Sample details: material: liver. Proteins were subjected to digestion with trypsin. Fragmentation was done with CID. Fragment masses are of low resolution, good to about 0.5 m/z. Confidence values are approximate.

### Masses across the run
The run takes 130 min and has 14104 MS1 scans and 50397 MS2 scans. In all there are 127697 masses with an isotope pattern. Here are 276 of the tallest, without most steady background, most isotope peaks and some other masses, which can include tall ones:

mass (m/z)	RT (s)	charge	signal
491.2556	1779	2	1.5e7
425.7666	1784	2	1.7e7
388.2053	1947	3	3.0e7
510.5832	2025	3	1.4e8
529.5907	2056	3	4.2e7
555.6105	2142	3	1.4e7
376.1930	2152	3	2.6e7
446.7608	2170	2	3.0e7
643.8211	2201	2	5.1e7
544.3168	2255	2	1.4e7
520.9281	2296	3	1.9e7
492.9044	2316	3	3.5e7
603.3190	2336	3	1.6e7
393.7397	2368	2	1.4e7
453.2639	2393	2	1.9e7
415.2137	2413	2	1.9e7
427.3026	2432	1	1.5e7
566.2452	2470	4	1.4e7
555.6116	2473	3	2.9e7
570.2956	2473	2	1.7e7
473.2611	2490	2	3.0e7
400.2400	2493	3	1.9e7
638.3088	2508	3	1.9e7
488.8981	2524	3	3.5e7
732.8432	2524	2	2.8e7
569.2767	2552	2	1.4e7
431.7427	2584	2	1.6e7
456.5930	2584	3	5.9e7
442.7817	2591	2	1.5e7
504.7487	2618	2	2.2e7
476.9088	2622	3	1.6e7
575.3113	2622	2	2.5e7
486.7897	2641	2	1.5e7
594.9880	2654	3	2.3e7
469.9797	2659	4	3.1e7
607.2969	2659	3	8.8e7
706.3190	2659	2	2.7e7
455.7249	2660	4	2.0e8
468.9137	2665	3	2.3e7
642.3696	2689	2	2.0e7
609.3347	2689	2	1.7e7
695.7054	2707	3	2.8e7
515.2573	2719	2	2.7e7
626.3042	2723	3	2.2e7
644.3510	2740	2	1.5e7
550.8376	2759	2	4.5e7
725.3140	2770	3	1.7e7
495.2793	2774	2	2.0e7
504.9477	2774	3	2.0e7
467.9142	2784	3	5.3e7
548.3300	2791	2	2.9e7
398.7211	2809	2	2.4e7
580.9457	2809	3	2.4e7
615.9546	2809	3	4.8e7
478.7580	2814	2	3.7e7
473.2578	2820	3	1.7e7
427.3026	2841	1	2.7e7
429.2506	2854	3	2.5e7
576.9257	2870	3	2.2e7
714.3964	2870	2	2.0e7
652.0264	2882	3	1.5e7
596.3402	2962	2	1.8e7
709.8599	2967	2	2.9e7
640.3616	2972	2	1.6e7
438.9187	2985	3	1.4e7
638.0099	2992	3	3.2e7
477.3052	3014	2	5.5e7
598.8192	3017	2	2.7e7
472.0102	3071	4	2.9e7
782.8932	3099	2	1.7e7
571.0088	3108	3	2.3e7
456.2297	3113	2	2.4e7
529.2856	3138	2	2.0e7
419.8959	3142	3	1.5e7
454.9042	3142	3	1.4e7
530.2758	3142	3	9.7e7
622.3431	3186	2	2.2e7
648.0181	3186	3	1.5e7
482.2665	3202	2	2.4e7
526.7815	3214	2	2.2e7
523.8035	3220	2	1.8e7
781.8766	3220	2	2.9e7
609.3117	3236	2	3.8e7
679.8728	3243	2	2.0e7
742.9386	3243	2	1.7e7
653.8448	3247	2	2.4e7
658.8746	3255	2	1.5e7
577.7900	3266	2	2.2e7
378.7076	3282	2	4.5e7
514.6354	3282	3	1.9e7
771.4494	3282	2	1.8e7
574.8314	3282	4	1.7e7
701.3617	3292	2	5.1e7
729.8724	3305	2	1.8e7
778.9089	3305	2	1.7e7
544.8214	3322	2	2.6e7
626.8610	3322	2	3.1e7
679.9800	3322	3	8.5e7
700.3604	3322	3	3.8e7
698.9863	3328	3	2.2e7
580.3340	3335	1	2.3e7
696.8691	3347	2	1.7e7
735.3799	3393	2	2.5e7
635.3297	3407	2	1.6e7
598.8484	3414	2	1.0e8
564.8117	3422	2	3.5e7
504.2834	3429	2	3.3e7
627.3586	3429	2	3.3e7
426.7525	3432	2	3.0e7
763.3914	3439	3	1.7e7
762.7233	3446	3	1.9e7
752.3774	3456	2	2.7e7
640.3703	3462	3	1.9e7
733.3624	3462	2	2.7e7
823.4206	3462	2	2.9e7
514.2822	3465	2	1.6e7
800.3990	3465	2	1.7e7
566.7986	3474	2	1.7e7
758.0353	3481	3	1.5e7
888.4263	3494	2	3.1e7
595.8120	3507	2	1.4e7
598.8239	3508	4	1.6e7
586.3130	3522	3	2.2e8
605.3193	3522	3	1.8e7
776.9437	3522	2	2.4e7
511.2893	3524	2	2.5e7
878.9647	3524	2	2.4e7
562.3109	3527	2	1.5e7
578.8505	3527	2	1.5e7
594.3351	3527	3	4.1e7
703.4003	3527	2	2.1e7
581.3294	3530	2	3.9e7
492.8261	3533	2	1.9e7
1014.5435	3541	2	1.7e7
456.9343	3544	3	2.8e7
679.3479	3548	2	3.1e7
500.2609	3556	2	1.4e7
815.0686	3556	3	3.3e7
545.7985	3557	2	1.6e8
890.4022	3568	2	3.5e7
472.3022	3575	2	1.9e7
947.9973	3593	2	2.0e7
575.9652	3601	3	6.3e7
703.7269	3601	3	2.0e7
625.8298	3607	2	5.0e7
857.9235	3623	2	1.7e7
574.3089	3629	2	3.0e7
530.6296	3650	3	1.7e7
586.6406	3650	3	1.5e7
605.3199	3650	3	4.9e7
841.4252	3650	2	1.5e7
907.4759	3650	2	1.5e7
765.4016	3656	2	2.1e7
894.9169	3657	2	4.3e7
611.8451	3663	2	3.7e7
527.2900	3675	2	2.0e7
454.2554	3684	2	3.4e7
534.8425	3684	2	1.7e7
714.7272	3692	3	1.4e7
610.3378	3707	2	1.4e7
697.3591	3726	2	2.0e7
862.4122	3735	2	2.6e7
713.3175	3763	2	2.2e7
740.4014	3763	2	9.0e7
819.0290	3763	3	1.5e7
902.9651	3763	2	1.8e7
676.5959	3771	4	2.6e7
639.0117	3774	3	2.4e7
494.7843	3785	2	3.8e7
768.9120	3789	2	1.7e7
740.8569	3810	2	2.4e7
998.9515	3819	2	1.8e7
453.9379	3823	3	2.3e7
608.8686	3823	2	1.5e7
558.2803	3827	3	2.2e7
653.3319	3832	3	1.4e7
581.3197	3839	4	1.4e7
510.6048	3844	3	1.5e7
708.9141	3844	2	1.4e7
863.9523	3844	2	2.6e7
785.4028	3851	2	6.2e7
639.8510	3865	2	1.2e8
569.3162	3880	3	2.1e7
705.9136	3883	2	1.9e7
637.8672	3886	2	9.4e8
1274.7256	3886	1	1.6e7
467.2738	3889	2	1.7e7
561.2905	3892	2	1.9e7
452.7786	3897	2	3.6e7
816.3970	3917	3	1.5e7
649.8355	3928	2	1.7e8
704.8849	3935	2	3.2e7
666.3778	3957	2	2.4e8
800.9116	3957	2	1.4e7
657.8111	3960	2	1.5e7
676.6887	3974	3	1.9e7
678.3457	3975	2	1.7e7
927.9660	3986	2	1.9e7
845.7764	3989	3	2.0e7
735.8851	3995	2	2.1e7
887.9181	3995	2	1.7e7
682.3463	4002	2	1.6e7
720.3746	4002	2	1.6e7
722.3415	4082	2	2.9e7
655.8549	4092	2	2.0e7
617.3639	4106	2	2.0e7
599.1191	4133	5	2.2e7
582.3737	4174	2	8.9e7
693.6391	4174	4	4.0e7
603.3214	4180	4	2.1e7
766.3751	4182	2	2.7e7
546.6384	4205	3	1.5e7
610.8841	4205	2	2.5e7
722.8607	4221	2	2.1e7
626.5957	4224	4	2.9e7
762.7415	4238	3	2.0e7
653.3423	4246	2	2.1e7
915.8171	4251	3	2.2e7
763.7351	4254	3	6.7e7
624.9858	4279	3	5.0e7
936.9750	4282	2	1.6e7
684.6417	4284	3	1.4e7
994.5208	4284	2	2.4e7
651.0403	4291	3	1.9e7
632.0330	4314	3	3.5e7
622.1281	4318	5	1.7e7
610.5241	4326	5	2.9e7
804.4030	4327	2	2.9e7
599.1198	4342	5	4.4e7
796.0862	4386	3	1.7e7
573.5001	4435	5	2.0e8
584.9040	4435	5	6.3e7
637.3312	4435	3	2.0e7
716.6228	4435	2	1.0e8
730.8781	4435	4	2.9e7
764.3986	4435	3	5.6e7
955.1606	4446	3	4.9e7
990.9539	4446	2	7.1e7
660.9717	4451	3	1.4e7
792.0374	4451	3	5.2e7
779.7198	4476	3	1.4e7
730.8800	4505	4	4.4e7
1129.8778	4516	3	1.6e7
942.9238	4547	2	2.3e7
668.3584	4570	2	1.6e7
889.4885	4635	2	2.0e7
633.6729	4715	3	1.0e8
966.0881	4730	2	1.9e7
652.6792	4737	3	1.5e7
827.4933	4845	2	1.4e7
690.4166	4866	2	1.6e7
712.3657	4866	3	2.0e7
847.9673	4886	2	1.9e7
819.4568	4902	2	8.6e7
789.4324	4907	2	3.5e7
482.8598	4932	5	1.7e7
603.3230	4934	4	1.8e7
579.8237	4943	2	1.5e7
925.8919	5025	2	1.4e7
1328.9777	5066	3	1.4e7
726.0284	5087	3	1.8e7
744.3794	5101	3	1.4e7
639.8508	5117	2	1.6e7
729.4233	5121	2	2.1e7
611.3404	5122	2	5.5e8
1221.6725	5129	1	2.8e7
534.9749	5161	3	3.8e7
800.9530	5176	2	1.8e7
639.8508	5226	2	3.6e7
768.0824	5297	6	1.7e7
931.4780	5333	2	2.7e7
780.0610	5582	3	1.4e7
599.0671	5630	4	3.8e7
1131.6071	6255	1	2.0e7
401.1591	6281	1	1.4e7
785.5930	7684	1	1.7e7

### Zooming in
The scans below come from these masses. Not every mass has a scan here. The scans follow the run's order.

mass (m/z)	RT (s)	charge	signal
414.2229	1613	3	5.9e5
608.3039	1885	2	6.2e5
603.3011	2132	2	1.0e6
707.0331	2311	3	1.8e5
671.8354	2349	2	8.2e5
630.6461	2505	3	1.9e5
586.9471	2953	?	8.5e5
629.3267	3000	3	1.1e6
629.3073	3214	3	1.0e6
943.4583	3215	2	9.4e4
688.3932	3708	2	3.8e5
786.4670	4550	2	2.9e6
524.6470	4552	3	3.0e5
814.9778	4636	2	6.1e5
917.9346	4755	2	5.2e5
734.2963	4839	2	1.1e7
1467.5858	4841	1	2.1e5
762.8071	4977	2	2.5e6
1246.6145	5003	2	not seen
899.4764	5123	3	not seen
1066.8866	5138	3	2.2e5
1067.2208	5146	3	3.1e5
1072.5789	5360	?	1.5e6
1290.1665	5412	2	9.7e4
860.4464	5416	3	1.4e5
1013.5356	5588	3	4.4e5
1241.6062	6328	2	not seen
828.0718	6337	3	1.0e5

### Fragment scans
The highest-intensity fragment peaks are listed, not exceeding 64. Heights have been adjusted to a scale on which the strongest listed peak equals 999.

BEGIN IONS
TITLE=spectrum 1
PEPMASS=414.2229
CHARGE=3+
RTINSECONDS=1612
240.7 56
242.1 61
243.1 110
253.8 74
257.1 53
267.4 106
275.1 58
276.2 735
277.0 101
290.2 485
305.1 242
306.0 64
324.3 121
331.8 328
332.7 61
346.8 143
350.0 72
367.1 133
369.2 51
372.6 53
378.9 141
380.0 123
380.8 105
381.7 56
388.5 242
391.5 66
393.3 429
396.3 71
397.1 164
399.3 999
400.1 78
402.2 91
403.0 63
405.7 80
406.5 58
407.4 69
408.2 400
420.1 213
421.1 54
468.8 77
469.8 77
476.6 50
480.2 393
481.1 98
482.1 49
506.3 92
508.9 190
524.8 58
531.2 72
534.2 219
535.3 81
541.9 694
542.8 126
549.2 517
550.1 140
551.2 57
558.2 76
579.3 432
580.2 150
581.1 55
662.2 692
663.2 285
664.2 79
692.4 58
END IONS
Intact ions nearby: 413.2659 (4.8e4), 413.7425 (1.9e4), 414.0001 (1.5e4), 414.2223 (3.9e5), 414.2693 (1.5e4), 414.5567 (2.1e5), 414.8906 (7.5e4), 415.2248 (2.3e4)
Proposed peptide: [+57.0215]-TAHIVLEDGTK
Match probability: 65%
Other possibilities: TAH[+57.0215]IVLEDGTK - 10%
The site of the modification is ambiguous.
Fragments explained for the leading candidate:
- y3+, 305.1
- y4+, 420.1
- y5+, 549.2
- y5++, 275.1
- y6+, 662.2
- y6++, 331.8
- y9++, 506.3
- y10++, 541.9
- b3+, 367.1
- b4+, 480.2
- b5+, 579.3
- b5++, 290.2
- b6+, 692.4
- b6++, 346.8
- b8++, 468.8
- y4-H2O+ or b7-H2O++, 402.2
- precursor-H2O+++, 408.2
- y4+ iso1, 421.1
- b4+ iso1, 481.1
- y5+ iso1, 550.1
- b5+ iso1, 580.2
- y6+ iso1, 663.2

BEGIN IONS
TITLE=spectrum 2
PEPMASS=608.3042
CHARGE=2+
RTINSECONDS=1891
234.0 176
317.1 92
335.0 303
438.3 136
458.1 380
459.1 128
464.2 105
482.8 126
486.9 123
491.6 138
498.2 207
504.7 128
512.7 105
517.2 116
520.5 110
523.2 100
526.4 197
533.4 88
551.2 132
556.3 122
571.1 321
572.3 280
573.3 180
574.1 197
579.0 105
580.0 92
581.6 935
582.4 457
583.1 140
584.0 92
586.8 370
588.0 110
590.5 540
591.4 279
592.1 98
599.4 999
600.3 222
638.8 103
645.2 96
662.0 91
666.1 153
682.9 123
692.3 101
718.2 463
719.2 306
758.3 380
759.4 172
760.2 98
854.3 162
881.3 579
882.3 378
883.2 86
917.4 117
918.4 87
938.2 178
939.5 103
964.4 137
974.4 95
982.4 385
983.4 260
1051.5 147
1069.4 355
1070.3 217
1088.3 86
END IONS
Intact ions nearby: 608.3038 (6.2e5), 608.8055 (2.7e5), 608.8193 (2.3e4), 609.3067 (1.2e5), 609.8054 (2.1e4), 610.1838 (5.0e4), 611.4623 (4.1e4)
Proposed peptide: [+57.0215]-REDIFYTSK
Match probability: 30%
Other possibilities: RED[+57.0215]IFYTSK - 25%; RE[+57.0215]DIFYTSK - 15%
The site of the modification is ambiguous.
Fragments explained for the leading candidate:
- y2+, 234.0
- y3+, 335.0
- y4+, 498.2
- y5+, 645.2
- y6+, 758.3
- b3+, 458.1
- b4+, 571.1
- b5+, 718.2
- b6+, 881.3
- b7+, 982.4
- b8+, 1069.4
- y3-H2O+, 317.1
- b7-H2O+, 964.4
- precursor-H2O++, 599.4
- b3+ iso1, 459.1
- y6+ iso1, 759.4
- b6+ iso1, 882.3
- b7+ iso1, 983.4
- b8+ iso1, 1070.3

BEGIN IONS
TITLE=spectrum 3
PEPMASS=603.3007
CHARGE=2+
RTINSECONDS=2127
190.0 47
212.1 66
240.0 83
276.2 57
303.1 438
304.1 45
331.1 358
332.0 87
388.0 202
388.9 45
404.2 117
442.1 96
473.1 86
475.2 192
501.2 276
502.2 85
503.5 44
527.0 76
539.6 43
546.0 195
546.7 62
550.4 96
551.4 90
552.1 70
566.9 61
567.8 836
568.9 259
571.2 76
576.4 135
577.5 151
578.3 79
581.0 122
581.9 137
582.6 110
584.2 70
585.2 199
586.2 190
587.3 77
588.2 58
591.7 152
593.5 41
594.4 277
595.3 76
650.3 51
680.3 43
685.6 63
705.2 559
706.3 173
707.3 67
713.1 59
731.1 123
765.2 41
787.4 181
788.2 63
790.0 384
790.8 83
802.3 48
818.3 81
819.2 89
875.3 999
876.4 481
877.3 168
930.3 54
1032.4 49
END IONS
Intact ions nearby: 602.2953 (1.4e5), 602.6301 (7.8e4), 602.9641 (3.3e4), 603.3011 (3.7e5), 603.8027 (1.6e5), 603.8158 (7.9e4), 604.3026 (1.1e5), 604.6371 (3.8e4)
Proposed peptide: [+57.0215]-C[+57.0215]LGLTEAQTR
Match probability: 75%
Peaks accounted for:
- y2+, 276.2
- y3+, 404.2
- y4+, 475.2
- y6+, 705.2
- y7+, 818.3
- y8+, 875.3
- b2+, 331.1
- b3+, 388.0
- b4+, 501.2
- b6+, 731.1
- b7+, 802.3
- b8+, 930.3
- b5-H2O+, 584.2
- a1+, 190.0
- a2+, 303.1
- a4+, 473.1
- precursor-H2O++, 594.4
- b3+ iso1, 388.9
- b4+ iso1, 502.2
- y6+ iso1, 706.3
- y8+ iso1, 876.4

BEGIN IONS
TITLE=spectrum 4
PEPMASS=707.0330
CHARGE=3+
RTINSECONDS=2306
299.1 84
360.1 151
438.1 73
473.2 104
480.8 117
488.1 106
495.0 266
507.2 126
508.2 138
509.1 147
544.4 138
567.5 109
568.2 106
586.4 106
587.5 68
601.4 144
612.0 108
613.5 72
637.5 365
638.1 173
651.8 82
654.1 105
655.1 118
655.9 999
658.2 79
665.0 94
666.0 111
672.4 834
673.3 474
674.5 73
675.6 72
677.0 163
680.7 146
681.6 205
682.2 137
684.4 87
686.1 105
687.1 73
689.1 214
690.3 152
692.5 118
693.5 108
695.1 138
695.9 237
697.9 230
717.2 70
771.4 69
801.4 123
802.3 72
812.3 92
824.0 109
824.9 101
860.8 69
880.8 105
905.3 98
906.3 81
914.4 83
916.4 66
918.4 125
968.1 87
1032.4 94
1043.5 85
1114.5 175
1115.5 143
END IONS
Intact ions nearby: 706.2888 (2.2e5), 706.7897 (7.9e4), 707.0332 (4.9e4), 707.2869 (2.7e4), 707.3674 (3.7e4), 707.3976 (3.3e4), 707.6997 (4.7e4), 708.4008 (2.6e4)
Proposed peptide: [+57.0215]-GATLSHHNIVNNSMLIGQR
Match probability: 40%
Other possibilities: GATLSHH[+57.0215]NIVNNSMLIGQR - 15%; GATLSH[+57.0215]HNIVNNSMLIGQR - 5%
The site of the modification is ambiguous.
Fragments explained for the leading candidate:
- y3+, 360.1
- y4+, 473.2
- y5+, 586.4
- y6+, 717.2
- y8+, 918.4
- y9+, 1032.4
- y15++, 860.8
- b8++, 438.1
- b9++, 495.0
- b10++, 544.4
- b11++, 601.4
- b12++, 658.2
- b15++, 824.0
- b16++, 880.8

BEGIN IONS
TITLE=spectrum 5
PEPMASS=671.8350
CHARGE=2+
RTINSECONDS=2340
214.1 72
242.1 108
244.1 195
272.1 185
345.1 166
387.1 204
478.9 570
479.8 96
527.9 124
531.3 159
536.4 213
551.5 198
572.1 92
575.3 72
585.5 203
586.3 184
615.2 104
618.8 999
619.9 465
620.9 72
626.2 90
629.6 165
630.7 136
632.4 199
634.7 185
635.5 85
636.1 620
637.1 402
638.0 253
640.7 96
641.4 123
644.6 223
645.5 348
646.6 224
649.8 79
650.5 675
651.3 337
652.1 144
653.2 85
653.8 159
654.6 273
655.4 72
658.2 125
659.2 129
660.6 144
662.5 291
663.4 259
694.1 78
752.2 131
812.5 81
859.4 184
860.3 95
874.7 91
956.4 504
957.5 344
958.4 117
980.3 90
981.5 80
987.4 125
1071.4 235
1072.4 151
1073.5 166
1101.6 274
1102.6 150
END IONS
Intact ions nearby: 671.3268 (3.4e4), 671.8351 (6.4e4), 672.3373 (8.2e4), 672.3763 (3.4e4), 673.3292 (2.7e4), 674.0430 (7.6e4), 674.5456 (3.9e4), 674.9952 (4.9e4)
Proposed peptide: [+57.0215]-DVDPGEHYIIK
Match probability: 45%
Other possibilities: D[+57.0215]VDPGEHYIIK - 35%
The site of the modification is ambiguous.
Fragments explained for the leading candidate:
- y7+, 859.4
- y8+, 956.4
- y8++, 478.9
- y9+, 1071.4
- b2+, 272.1
- b3+, 387.1
- y2-H2O+, 242.1
- a2+, 244.1
- y4+ or y9++, 536.4
- y7+ iso1, 860.3
- y8+ iso1, 957.5
- y9+ iso1, 1072.4

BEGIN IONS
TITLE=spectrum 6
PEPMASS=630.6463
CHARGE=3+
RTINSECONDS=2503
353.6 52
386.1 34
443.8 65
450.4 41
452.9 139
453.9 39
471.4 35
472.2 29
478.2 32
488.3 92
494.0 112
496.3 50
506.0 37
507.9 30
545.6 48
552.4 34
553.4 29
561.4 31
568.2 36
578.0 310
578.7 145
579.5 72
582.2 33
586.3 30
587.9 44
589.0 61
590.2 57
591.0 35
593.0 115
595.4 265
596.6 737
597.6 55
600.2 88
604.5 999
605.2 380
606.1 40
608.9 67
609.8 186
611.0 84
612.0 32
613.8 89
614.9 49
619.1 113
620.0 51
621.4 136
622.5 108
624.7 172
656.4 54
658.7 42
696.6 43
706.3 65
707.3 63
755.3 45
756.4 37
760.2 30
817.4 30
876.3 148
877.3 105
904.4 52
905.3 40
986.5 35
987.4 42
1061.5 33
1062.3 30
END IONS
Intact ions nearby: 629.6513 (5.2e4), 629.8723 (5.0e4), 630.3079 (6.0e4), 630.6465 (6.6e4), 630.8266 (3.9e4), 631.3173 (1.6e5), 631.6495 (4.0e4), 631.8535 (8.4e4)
Proposed peptide: [+57.0215]-KLEDINESPTPEGFTR
Match probability: 15%
Other possibilities: KLED[+57.0215]INESPTPEGFTR - 10%; KLEDINE[+57.0215]SPTPEGFTR - 5%; KLE[+57.0215]DINESPTPEGFTR - 5%
The site of the modification is ambiguous.
Fragments explained for the leading candidate:
- y6+, 706.3
- y8+, 904.4
- y8++, 452.9
- y9++, 496.3
- b5+, 656.4
- b8+, 986.5
- b8++, 494.0
- b10++, 593.0
- precursor-H2O+++, 624.7

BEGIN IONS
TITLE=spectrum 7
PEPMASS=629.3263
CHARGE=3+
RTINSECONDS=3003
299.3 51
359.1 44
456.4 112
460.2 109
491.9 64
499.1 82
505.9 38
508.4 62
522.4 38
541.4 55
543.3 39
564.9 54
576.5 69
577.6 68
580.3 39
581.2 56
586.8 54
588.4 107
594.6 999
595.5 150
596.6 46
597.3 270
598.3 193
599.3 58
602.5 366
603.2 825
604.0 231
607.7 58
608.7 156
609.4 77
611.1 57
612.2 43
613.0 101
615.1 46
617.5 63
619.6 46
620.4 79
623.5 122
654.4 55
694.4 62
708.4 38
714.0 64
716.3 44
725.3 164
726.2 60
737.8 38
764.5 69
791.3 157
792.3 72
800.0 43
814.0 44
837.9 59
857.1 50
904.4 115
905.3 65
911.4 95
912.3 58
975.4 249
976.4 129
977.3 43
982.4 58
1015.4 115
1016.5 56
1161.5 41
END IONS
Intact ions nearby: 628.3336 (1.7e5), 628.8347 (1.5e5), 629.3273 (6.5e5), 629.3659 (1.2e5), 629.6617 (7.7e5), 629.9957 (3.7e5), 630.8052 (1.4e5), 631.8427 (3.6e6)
Proposed peptide: [+57.0215]-ARVDEYLAWQHTALR
Match probability: 50%
Other possibilities: ARVD[+57.0215]EYLAWQHTALR - 10%
The site of the modification is ambiguous.
Fragments explained for the leading candidate:
- y3+, 359.1
- y4+, 460.2
- y5+, 597.3
- y6+, 725.3
- y7+, 911.4
- y7++, 456.4
- y8+, 982.4
- y8++, 491.9
- y11++, 694.4
- b4+, 499.1
- b6+, 791.3
- b7+, 904.4
- b8+, 975.4
- b9+, 1161.5
- b9++, 581.2
- precursor-H2O+++, 623.5
- y6+ iso1, 726.2
- b7+ iso1, 905.3
- y7+ iso1, 912.3
- b8+ iso1, 976.4

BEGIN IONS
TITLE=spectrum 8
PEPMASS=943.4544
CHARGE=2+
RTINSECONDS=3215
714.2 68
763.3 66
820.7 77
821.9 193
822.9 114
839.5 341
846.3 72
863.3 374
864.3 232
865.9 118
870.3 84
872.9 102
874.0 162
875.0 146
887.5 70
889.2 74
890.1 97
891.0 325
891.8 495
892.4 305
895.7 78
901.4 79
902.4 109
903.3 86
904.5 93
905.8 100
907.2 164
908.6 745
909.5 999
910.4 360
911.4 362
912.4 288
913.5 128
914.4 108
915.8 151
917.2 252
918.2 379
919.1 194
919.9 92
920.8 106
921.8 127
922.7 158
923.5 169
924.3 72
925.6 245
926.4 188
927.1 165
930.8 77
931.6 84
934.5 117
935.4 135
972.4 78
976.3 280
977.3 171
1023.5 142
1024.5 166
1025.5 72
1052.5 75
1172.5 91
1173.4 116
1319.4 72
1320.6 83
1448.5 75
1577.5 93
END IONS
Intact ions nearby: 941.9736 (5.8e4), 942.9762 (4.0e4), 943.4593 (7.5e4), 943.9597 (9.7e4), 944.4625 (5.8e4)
Proposed peptide: NEFSGRGDIPVFQEYK
Match probability: 90%
Peaks accounted for:
- y5+, 714.2
- y8+, 1023.5
- y14++, 821.9
- b8+, 863.3
- b9+, 976.3
- b11+, 1172.5
- b12+, 1319.4
- y7-H2O+, 892.4
- b8-NH3+, 846.3
- precursor-H2O++, 934.5
- b8+ iso1, 864.3
- b9+ iso1, 977.3

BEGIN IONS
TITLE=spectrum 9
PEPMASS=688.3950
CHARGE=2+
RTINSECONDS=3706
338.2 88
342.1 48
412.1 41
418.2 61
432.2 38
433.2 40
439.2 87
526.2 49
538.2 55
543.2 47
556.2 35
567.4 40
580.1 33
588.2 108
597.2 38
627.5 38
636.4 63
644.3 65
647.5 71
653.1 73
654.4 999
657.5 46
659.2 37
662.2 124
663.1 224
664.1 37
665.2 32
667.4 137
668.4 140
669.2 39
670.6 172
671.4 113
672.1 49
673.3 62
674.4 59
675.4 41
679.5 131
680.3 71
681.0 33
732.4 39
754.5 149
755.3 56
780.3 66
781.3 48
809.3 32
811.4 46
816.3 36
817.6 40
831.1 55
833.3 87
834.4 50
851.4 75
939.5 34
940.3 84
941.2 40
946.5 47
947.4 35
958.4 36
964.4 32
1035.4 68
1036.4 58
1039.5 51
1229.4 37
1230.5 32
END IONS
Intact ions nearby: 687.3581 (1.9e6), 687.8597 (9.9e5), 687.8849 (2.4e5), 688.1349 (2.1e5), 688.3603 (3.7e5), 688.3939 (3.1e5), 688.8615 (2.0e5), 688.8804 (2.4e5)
Proposed peptide: [+57.0215]-GTTLITNLSSALK
Match probability: 35%
Peaks accounted for:
- y4+, 418.2
- y7+, 732.4
- y8+, 833.3
- y9+, 946.5
- b5+, 543.2
- b6+, 644.3
- b9+, 958.4
- y8-NH3+, 816.3
- b4-H2O+, 412.1
- b9-H2O+, 940.3
- precursor-H2O++, 679.5
- y8+ iso1, 834.4
- b9-H2O+ iso1, 941.2
- y9+ iso1, 947.4

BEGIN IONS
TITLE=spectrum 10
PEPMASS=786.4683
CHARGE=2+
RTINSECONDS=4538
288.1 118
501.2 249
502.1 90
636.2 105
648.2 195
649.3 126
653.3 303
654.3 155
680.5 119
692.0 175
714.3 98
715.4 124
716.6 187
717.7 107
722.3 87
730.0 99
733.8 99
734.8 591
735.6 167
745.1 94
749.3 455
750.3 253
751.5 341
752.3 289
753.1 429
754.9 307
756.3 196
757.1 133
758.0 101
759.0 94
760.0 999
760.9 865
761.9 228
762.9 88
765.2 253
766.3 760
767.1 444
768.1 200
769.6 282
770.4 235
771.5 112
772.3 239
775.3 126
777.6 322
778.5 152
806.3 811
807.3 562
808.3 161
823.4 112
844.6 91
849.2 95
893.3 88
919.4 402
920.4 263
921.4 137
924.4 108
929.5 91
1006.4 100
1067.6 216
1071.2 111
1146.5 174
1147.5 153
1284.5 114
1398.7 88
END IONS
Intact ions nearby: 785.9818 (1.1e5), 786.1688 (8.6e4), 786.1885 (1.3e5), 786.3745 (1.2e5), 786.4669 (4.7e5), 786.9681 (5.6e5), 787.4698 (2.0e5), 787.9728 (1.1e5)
Proposed peptide: VINVNLIGTFNVIR
Match probability: 99%
Peaks accounted for:
- y2+, 288.1
- y4+, 501.2
- y5+, 648.2
- y6+, 749.3
- y7+, 806.3
- y8+, 919.4
- y10+, 1146.5
- y12++, 680.5
- b6+, 653.3
- b7+, 766.3
- b8+, 823.4
- b9+, 924.4
- b12+, 1284.5
- b6-NH3+, 636.2
- precursor-H2O++, 777.6
- y4+ iso1, 502.1
- b6+ iso1, 654.3
- y6+ iso1, 750.3
- b7+ iso1, 767.1
- y8+ iso1, 920.4
- y10+ iso1, 1147.5

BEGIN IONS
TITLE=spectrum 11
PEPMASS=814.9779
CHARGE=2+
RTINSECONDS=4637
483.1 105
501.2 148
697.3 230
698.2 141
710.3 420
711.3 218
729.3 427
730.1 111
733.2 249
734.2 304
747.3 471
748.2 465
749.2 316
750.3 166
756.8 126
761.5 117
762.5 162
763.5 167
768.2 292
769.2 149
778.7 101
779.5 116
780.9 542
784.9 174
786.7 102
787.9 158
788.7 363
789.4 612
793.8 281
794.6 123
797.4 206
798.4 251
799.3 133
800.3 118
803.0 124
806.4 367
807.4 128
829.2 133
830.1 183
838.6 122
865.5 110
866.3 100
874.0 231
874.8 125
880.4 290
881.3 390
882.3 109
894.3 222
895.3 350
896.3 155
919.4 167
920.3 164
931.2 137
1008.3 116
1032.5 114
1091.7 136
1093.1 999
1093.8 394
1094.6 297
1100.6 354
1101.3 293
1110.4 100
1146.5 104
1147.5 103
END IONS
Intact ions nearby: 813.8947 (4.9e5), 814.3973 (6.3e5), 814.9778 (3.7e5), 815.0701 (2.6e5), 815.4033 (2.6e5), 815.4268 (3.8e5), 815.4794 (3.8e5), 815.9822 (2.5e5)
Proposed peptide: [+57.0215]-VINVNLIGTFNVIR
Match probability: 40%
Peaks accounted for:
- y4+, 501.2
- y8+, 919.4
- y9+, 1032.5
- y10+, 1146.5
- b4+, 483.1
- b6+, 710.3
- b8+, 880.4
- b6+ iso1, 711.3

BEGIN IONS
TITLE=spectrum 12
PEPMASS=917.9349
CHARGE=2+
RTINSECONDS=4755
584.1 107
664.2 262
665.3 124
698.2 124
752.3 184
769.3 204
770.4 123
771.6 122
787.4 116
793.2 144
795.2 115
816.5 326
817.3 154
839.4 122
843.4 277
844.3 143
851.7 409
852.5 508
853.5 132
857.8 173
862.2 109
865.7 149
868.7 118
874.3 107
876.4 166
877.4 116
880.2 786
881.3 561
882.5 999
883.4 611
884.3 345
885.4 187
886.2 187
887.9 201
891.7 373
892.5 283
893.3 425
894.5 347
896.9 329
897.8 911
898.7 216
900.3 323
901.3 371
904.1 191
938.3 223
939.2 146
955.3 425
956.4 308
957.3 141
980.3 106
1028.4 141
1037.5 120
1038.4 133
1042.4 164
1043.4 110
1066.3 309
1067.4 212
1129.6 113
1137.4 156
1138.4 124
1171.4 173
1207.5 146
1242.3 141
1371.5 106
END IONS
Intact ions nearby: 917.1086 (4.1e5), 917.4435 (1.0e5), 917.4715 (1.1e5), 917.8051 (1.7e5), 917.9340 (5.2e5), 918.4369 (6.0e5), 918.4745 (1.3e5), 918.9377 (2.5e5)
Proposed peptide: ILEDLNAWSEAQNFAN
Match probability: 90%
Peaks accounted for:
- y6+, 664.2
- y7+, 793.2
- y8+, 880.2
- y9+, 1066.3
- y10+, 1137.4
- b5+, 584.1
- b6+, 698.2
- b7+, 769.3
- b8+, 955.3
- b9+, 1042.4
- b10+, 1171.4
- b7-NH3+, 752.3
- b8-NH3+, 938.3
- y6+ iso1, 665.3
- b7+ iso1, 770.4
- y8+ iso1, 881.3
- b8-NH3+ iso1, 939.2
- b8+ iso1, 956.4
- b9+ iso1, 1043.4
- y9+ iso1, 1067.4
- y10+ iso1, 1138.4

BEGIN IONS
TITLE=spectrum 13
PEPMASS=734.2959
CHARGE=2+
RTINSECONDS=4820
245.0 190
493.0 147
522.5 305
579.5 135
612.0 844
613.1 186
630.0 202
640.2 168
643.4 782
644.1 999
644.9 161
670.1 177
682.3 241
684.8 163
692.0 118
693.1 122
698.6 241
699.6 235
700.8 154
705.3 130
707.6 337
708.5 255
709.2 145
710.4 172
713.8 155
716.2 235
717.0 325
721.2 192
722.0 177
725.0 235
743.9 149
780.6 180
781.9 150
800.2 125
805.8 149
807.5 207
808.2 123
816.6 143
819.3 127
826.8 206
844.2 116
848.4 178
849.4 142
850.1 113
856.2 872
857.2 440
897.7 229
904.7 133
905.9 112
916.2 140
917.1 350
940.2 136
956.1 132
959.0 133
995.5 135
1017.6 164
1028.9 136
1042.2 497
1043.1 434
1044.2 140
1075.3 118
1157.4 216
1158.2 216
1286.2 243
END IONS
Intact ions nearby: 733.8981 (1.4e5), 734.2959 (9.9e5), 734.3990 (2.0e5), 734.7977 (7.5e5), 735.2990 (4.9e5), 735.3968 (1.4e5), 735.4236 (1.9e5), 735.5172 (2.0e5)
Proposed peptide: DHPDFPFWDEY
Match probability: 95%
Peaks accounted for:
- y6+, 856.2
- b6+, 709.2
- b8+, 1042.2
- b9+, 1157.4
- b10++, 644.1
- y4+ or b5+, 612.0
- precursor-H2O++, 725.0
- y6+ iso1, 857.2

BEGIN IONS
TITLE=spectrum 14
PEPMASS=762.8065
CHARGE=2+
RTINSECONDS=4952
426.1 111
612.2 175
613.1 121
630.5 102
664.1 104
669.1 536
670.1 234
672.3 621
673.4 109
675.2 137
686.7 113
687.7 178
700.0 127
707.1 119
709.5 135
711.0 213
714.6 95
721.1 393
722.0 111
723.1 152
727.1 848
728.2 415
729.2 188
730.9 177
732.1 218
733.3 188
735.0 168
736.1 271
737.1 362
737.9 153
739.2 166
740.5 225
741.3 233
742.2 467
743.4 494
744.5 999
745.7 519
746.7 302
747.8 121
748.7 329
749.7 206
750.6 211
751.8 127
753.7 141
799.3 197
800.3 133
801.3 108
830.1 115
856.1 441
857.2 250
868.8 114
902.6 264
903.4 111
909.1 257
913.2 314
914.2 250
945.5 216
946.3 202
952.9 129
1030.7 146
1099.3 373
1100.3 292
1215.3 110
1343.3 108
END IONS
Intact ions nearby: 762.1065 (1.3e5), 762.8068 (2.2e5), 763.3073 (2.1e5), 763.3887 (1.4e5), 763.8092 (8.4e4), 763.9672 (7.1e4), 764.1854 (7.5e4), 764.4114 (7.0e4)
Against scan 13, this peptide measures about 57.02 Da heavier. Recurring here: scan 13's y6+. Moved by the same mass, divided by the ion's charge: that scan's b8+ to 1099.3, b10++ to 672.3.
Proposed peptide: [+57.0215]-DHPDFPFWDEY
Match probability: 55%
Other possibilities: DH[+57.0215]PDFPFWDEY - 5%
The site of the modification is ambiguous.
Fragments explained for the leading candidate:
- y3+, 426.1
- y4+, 612.2
- y6+, 856.1
- y9+, 1215.3
- b5+, 669.1
- b7+, 913.2
- b8+, 1099.3
- b10+, 1343.3
- b10++, 672.3
- precursor-H2O++, 753.7
- b5+ iso1, 670.1
- y6+ iso1, 857.2
- b8+ iso1, 1100.3

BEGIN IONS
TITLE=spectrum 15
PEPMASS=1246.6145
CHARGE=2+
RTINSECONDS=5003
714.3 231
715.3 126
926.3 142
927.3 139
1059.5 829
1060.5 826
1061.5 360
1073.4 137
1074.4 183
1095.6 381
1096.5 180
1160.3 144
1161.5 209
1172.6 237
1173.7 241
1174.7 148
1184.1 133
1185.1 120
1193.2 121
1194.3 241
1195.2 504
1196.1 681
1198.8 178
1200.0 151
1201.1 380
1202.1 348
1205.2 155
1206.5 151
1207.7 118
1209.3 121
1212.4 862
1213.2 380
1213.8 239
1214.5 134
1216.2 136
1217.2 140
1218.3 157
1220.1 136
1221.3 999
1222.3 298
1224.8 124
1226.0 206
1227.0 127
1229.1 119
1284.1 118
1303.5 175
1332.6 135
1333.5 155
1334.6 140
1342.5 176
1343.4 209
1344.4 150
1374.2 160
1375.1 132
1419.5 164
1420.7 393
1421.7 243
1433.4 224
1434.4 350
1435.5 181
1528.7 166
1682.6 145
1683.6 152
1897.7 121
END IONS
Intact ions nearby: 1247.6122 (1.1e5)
Proposed peptide: [+57.0215]-FVYEGSADFSC[+57.0215]LPTFGVIVAQK
Match probability: 35%
Peaks accounted for:
- y7+, 714.3
- y10+, 1059.5
- y11+, 1172.6
- y12+, 1332.6
- y13+, 1419.5
- b8+, 926.3
- b9+, 1073.4
- b10+, 1160.3
- b12+, 1433.4
- y7+ iso1, 715.3

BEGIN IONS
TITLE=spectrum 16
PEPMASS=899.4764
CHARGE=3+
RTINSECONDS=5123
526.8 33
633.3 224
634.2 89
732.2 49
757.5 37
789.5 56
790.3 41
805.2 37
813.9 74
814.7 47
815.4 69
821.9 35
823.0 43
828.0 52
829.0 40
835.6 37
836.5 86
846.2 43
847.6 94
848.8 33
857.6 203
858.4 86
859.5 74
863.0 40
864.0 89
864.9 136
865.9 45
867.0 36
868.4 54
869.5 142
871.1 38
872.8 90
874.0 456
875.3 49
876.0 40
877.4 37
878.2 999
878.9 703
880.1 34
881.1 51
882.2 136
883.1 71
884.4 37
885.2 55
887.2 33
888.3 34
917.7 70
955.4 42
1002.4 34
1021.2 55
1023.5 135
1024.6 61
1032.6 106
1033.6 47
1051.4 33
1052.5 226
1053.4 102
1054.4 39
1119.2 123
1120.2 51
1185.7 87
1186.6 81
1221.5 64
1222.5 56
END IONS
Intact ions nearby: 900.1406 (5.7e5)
Proposed peptide: TILNTLC[+57.0215]RFPITTLC[+57.0215]C[+57.0215]VPTLFR
Match probability: 90%
Peaks accounted for:
- y5+, 633.3
- y8+, 1052.5
- y13++, 789.5
- y14++, 863.0
- b14++, 823.0
- b17++, 1032.6
- b8-NH3+, 955.4
- b17-H2O++, 1023.5
- y5+ iso1, 634.2
- y8+ iso1, 1053.4

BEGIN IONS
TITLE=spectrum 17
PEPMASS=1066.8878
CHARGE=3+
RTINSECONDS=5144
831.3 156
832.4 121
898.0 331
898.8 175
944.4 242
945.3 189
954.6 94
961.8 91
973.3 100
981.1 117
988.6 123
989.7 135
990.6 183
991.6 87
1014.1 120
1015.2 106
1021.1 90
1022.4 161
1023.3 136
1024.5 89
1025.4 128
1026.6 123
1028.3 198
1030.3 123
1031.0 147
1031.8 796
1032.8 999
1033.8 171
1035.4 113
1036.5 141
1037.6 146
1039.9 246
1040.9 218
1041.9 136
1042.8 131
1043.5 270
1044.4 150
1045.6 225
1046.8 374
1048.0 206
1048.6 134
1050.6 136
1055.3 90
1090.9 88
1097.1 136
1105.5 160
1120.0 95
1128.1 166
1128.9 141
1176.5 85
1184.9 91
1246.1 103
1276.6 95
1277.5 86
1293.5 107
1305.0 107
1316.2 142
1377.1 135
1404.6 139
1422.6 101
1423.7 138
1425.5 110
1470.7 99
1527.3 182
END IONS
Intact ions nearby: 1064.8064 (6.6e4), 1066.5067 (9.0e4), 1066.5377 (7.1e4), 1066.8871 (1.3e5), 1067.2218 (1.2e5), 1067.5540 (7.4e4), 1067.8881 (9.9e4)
Proposed peptide: VYLASLETLDNGKPFQESYVLDLDEVIK
Match probability: 90%
Peaks accounted for:
- y7+, 831.3
- y8+, 944.4
- y9+, 1043.5
- y12+, 1422.6
- y15++, 898.0
- b10+, 1105.5
- b20++, 1128.1
- y17++ or b9+, 990.6
- b12+ or y22++, 1276.6
- y9+ iso1, 1044.4

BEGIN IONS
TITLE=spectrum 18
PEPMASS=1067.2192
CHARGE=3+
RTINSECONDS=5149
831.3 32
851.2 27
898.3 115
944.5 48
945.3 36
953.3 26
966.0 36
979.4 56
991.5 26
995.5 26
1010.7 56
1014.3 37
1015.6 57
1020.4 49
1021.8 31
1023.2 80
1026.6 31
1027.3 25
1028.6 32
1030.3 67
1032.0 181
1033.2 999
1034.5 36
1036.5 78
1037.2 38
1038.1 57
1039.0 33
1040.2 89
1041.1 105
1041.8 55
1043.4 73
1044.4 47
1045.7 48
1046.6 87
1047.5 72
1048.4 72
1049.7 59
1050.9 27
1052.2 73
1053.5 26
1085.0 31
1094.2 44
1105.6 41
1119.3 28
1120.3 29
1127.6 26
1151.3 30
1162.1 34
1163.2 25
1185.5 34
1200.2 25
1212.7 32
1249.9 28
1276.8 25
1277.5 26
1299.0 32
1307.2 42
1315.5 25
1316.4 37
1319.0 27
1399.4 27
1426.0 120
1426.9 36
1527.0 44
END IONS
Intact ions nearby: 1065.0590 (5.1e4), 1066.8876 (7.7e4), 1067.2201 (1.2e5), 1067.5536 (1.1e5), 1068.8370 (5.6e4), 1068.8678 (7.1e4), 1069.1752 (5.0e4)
Proposed peptide: VYLASLETLDNGKPFQESYVLDLDEVIK selected as M+1
Match probability: 40%
Other possibilities: VYLASLETLDN[+0.9840]GKPFQESYVLDLDEVIK - 25%; VYLASLETLDNGKPFQ[+0.9840]ESYVLDLDEVIK - 10%
Fragments explained for the leading candidate:
- y15++, 898.3
- b10+, 1105.6

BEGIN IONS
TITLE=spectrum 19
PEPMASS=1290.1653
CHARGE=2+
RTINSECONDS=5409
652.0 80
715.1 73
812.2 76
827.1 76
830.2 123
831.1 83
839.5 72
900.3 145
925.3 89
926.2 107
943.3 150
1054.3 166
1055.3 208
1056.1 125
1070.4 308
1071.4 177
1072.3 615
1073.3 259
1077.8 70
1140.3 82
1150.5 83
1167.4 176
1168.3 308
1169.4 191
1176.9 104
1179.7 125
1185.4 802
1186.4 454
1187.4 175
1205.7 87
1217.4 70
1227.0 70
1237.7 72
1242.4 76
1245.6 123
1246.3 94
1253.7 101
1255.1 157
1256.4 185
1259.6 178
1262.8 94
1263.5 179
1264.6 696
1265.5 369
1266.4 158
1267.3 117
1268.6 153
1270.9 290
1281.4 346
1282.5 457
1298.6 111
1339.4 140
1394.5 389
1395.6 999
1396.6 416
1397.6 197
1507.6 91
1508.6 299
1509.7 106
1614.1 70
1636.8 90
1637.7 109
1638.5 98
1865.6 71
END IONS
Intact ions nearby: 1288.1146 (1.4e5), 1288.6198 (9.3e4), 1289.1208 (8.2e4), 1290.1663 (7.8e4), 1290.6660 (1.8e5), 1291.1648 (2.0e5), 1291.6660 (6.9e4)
Proposed peptide: unassigned

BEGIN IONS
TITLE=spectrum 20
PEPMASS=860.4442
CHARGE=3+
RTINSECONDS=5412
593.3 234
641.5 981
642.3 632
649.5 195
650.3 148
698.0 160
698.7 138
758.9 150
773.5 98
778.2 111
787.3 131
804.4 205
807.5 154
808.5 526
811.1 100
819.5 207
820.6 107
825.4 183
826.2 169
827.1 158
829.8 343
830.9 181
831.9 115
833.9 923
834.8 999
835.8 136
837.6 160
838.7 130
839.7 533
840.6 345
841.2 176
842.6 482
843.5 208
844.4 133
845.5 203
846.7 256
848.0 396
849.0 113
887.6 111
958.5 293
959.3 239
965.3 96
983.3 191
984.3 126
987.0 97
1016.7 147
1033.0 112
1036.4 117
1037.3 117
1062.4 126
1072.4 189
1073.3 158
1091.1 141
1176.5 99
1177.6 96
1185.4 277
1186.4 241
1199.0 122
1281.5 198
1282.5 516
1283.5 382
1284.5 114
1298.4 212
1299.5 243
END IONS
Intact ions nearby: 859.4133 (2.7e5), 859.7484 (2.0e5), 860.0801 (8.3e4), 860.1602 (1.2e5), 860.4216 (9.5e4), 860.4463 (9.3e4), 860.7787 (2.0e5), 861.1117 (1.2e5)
Proposed peptide: [+57.0215]-GIETGAEDLEILPNGLTFFSTGLK
Match probability: 25%
Peaks accounted for:
- y12+, 1281.5
- y12++, 641.5
- y13++, 698.0
- y19++, 1033.0
- y22++, 1176.5
- b10+, 1072.4
- b11+, 1185.4
- b12+, 1298.4
- b10+ iso1, 1073.3
- b11+ iso1, 1186.4

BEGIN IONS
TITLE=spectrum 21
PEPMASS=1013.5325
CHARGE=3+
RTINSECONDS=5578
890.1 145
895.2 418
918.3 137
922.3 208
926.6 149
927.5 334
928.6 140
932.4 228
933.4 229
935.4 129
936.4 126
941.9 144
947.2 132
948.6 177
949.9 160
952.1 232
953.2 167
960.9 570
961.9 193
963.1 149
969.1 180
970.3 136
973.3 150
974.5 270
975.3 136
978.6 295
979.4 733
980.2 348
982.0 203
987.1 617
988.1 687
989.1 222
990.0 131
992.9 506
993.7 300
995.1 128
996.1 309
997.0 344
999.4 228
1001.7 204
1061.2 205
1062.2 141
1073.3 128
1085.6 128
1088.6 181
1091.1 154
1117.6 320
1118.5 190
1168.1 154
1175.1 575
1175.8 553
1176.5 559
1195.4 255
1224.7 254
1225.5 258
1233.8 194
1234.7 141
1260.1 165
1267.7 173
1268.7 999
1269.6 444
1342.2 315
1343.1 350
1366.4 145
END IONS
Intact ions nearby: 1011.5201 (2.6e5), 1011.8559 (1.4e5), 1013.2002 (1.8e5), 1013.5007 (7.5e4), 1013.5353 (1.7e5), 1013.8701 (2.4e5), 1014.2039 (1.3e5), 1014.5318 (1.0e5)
Proposed peptide: ELLFSVDNSISQSIGGVILFHETLYQK selected as M+1
Match probability: 30%
Other possibilities: ELLFSVDNSISQ[+0.9840]SIGGVILFHETLYQK - 5%
Deamidation and a 13C precursor both add about 1 Da.
Fragments explained for the leading candidate:
- y17++, 960.9
- y20++, 1117.6
- y21++, 1175.1
- y22++, 1224.7
- y23++, 1268.7
- b19++, 987.1
- y7+ or b8+, 918.3

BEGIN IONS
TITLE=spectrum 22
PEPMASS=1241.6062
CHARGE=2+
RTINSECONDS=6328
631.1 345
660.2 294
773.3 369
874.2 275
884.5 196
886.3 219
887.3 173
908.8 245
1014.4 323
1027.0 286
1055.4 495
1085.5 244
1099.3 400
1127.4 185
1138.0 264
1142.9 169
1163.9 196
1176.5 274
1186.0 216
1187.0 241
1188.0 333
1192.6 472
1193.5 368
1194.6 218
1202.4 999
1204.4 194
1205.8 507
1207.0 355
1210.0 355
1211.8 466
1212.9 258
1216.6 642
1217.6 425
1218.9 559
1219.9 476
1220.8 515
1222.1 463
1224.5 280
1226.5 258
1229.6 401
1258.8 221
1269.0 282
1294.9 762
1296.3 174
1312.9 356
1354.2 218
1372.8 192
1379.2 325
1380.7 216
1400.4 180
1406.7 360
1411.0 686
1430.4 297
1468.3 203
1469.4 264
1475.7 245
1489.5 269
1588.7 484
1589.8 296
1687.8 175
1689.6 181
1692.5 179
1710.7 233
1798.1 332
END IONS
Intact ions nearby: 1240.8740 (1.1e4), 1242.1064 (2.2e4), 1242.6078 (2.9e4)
Proposed peptide: DDLC[+57.0215]QYVTSSDLAQILDDLGIK
Match probability: 90%
Peaks accounted for:
- y6+, 660.2
- y7+, 773.3
- y8+, 886.3
- y9+, 1014.4
- y10+, 1085.5
- y15+, 1588.7
- y16+, 1687.8
- b12-NH3+, 1380.7
- y15+ iso1, 1589.8

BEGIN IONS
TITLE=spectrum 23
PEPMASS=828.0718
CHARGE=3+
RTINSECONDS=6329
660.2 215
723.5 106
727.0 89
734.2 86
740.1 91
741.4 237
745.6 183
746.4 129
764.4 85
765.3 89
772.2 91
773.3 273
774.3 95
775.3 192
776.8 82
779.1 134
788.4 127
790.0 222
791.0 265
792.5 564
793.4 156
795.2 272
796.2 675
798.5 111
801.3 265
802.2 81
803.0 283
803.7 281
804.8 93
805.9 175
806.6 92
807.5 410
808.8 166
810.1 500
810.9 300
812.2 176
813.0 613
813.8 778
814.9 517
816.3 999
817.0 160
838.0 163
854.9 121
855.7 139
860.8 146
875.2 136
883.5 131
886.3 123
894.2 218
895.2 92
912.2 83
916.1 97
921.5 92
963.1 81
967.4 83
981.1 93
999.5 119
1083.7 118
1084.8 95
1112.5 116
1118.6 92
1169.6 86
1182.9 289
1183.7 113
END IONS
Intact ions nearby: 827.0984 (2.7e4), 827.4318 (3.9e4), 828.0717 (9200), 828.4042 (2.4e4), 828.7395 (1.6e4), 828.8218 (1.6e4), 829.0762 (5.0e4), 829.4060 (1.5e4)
The same neutral mass as scan 22, at another charge and at about the same time. Shared peaks include that scan's y6+, y7+ and y8+.
Proposed peptide: DDLC[+57.0215]QYVTSSDLAQILDDLGIK
Match probability: 90%
Peaks accounted for:
- y6+, 660.2
- y7+, 773.3
- y8+, 886.3
- b6+, 795.2
- b7+, 894.2
- y7+ iso1, 774.3
- b7+ iso1, 895.2

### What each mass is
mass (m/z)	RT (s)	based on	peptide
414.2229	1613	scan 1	[+57.0215]-TAHIVLEDGTK (uncertain)
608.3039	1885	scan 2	[+57.0215]-REDIFYTSK (only a guess)
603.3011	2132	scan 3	[+57.0215]-C[+57.0215]LGLTEAQTR (uncertain)
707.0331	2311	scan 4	[+57.0215]-GATLSHHNIVNNSMLIGQR (only a guess)
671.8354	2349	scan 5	[+57.0215]-DVDPGEHYIIK (site uncertain)
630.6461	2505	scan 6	[+57.0215]-KLEDINESPTPEGFTR (only a guess)
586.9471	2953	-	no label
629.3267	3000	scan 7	[+57.0215]-ARVDEYLAWQHTALR (uncertain)
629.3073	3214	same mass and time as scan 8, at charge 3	NEFSGRGDIPVFQEYK
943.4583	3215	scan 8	NEFSGRGDIPVFQEYK
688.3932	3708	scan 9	[+57.0215]-GTTLITNLSSALK (only a guess)
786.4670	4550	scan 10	VINVNLIGTFNVIR
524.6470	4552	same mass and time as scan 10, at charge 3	VINVNLIGTFNVIR
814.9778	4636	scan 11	[+57.0215]-VINVNLIGTFNVIR (only a guess)
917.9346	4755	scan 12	ILEDLNAWSEAQNFAN
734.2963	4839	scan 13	DHPDFPFWDEY
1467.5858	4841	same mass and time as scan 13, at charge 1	DHPDFPFWDEY
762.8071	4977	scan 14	[+57.0215]-DHPDFPFWDEY (uncertain)
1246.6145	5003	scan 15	[+57.0215]-FVYEGSADFSC[+57.0215]LPTFGVIVAQK (only a guess)
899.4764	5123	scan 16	TILNTLC[+57.0215]RFPITTLC[+57.0215]C[+57.0215]VPTLFR
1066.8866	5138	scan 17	VYLASLETLDNGKPFQESYVLDLDEVIK
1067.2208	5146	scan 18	VYLASLETLDNGKPFQESYVLDLDEVIK selected as M+1 (only a guess)
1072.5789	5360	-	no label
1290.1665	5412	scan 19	no label
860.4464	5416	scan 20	[+57.0215]-GIETGAEDLEILPNGLTFFSTGLK (only a guess)
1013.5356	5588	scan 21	ELLFSVDNSISQSIGGVILFHETLYQK selected as M+1 (only a guess)
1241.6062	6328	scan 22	DDLC[+57.0215]QYVTSSDLAQILDDLGIK
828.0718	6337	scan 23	DDLC[+57.0215]QYVTSSDLAQILDDLGIK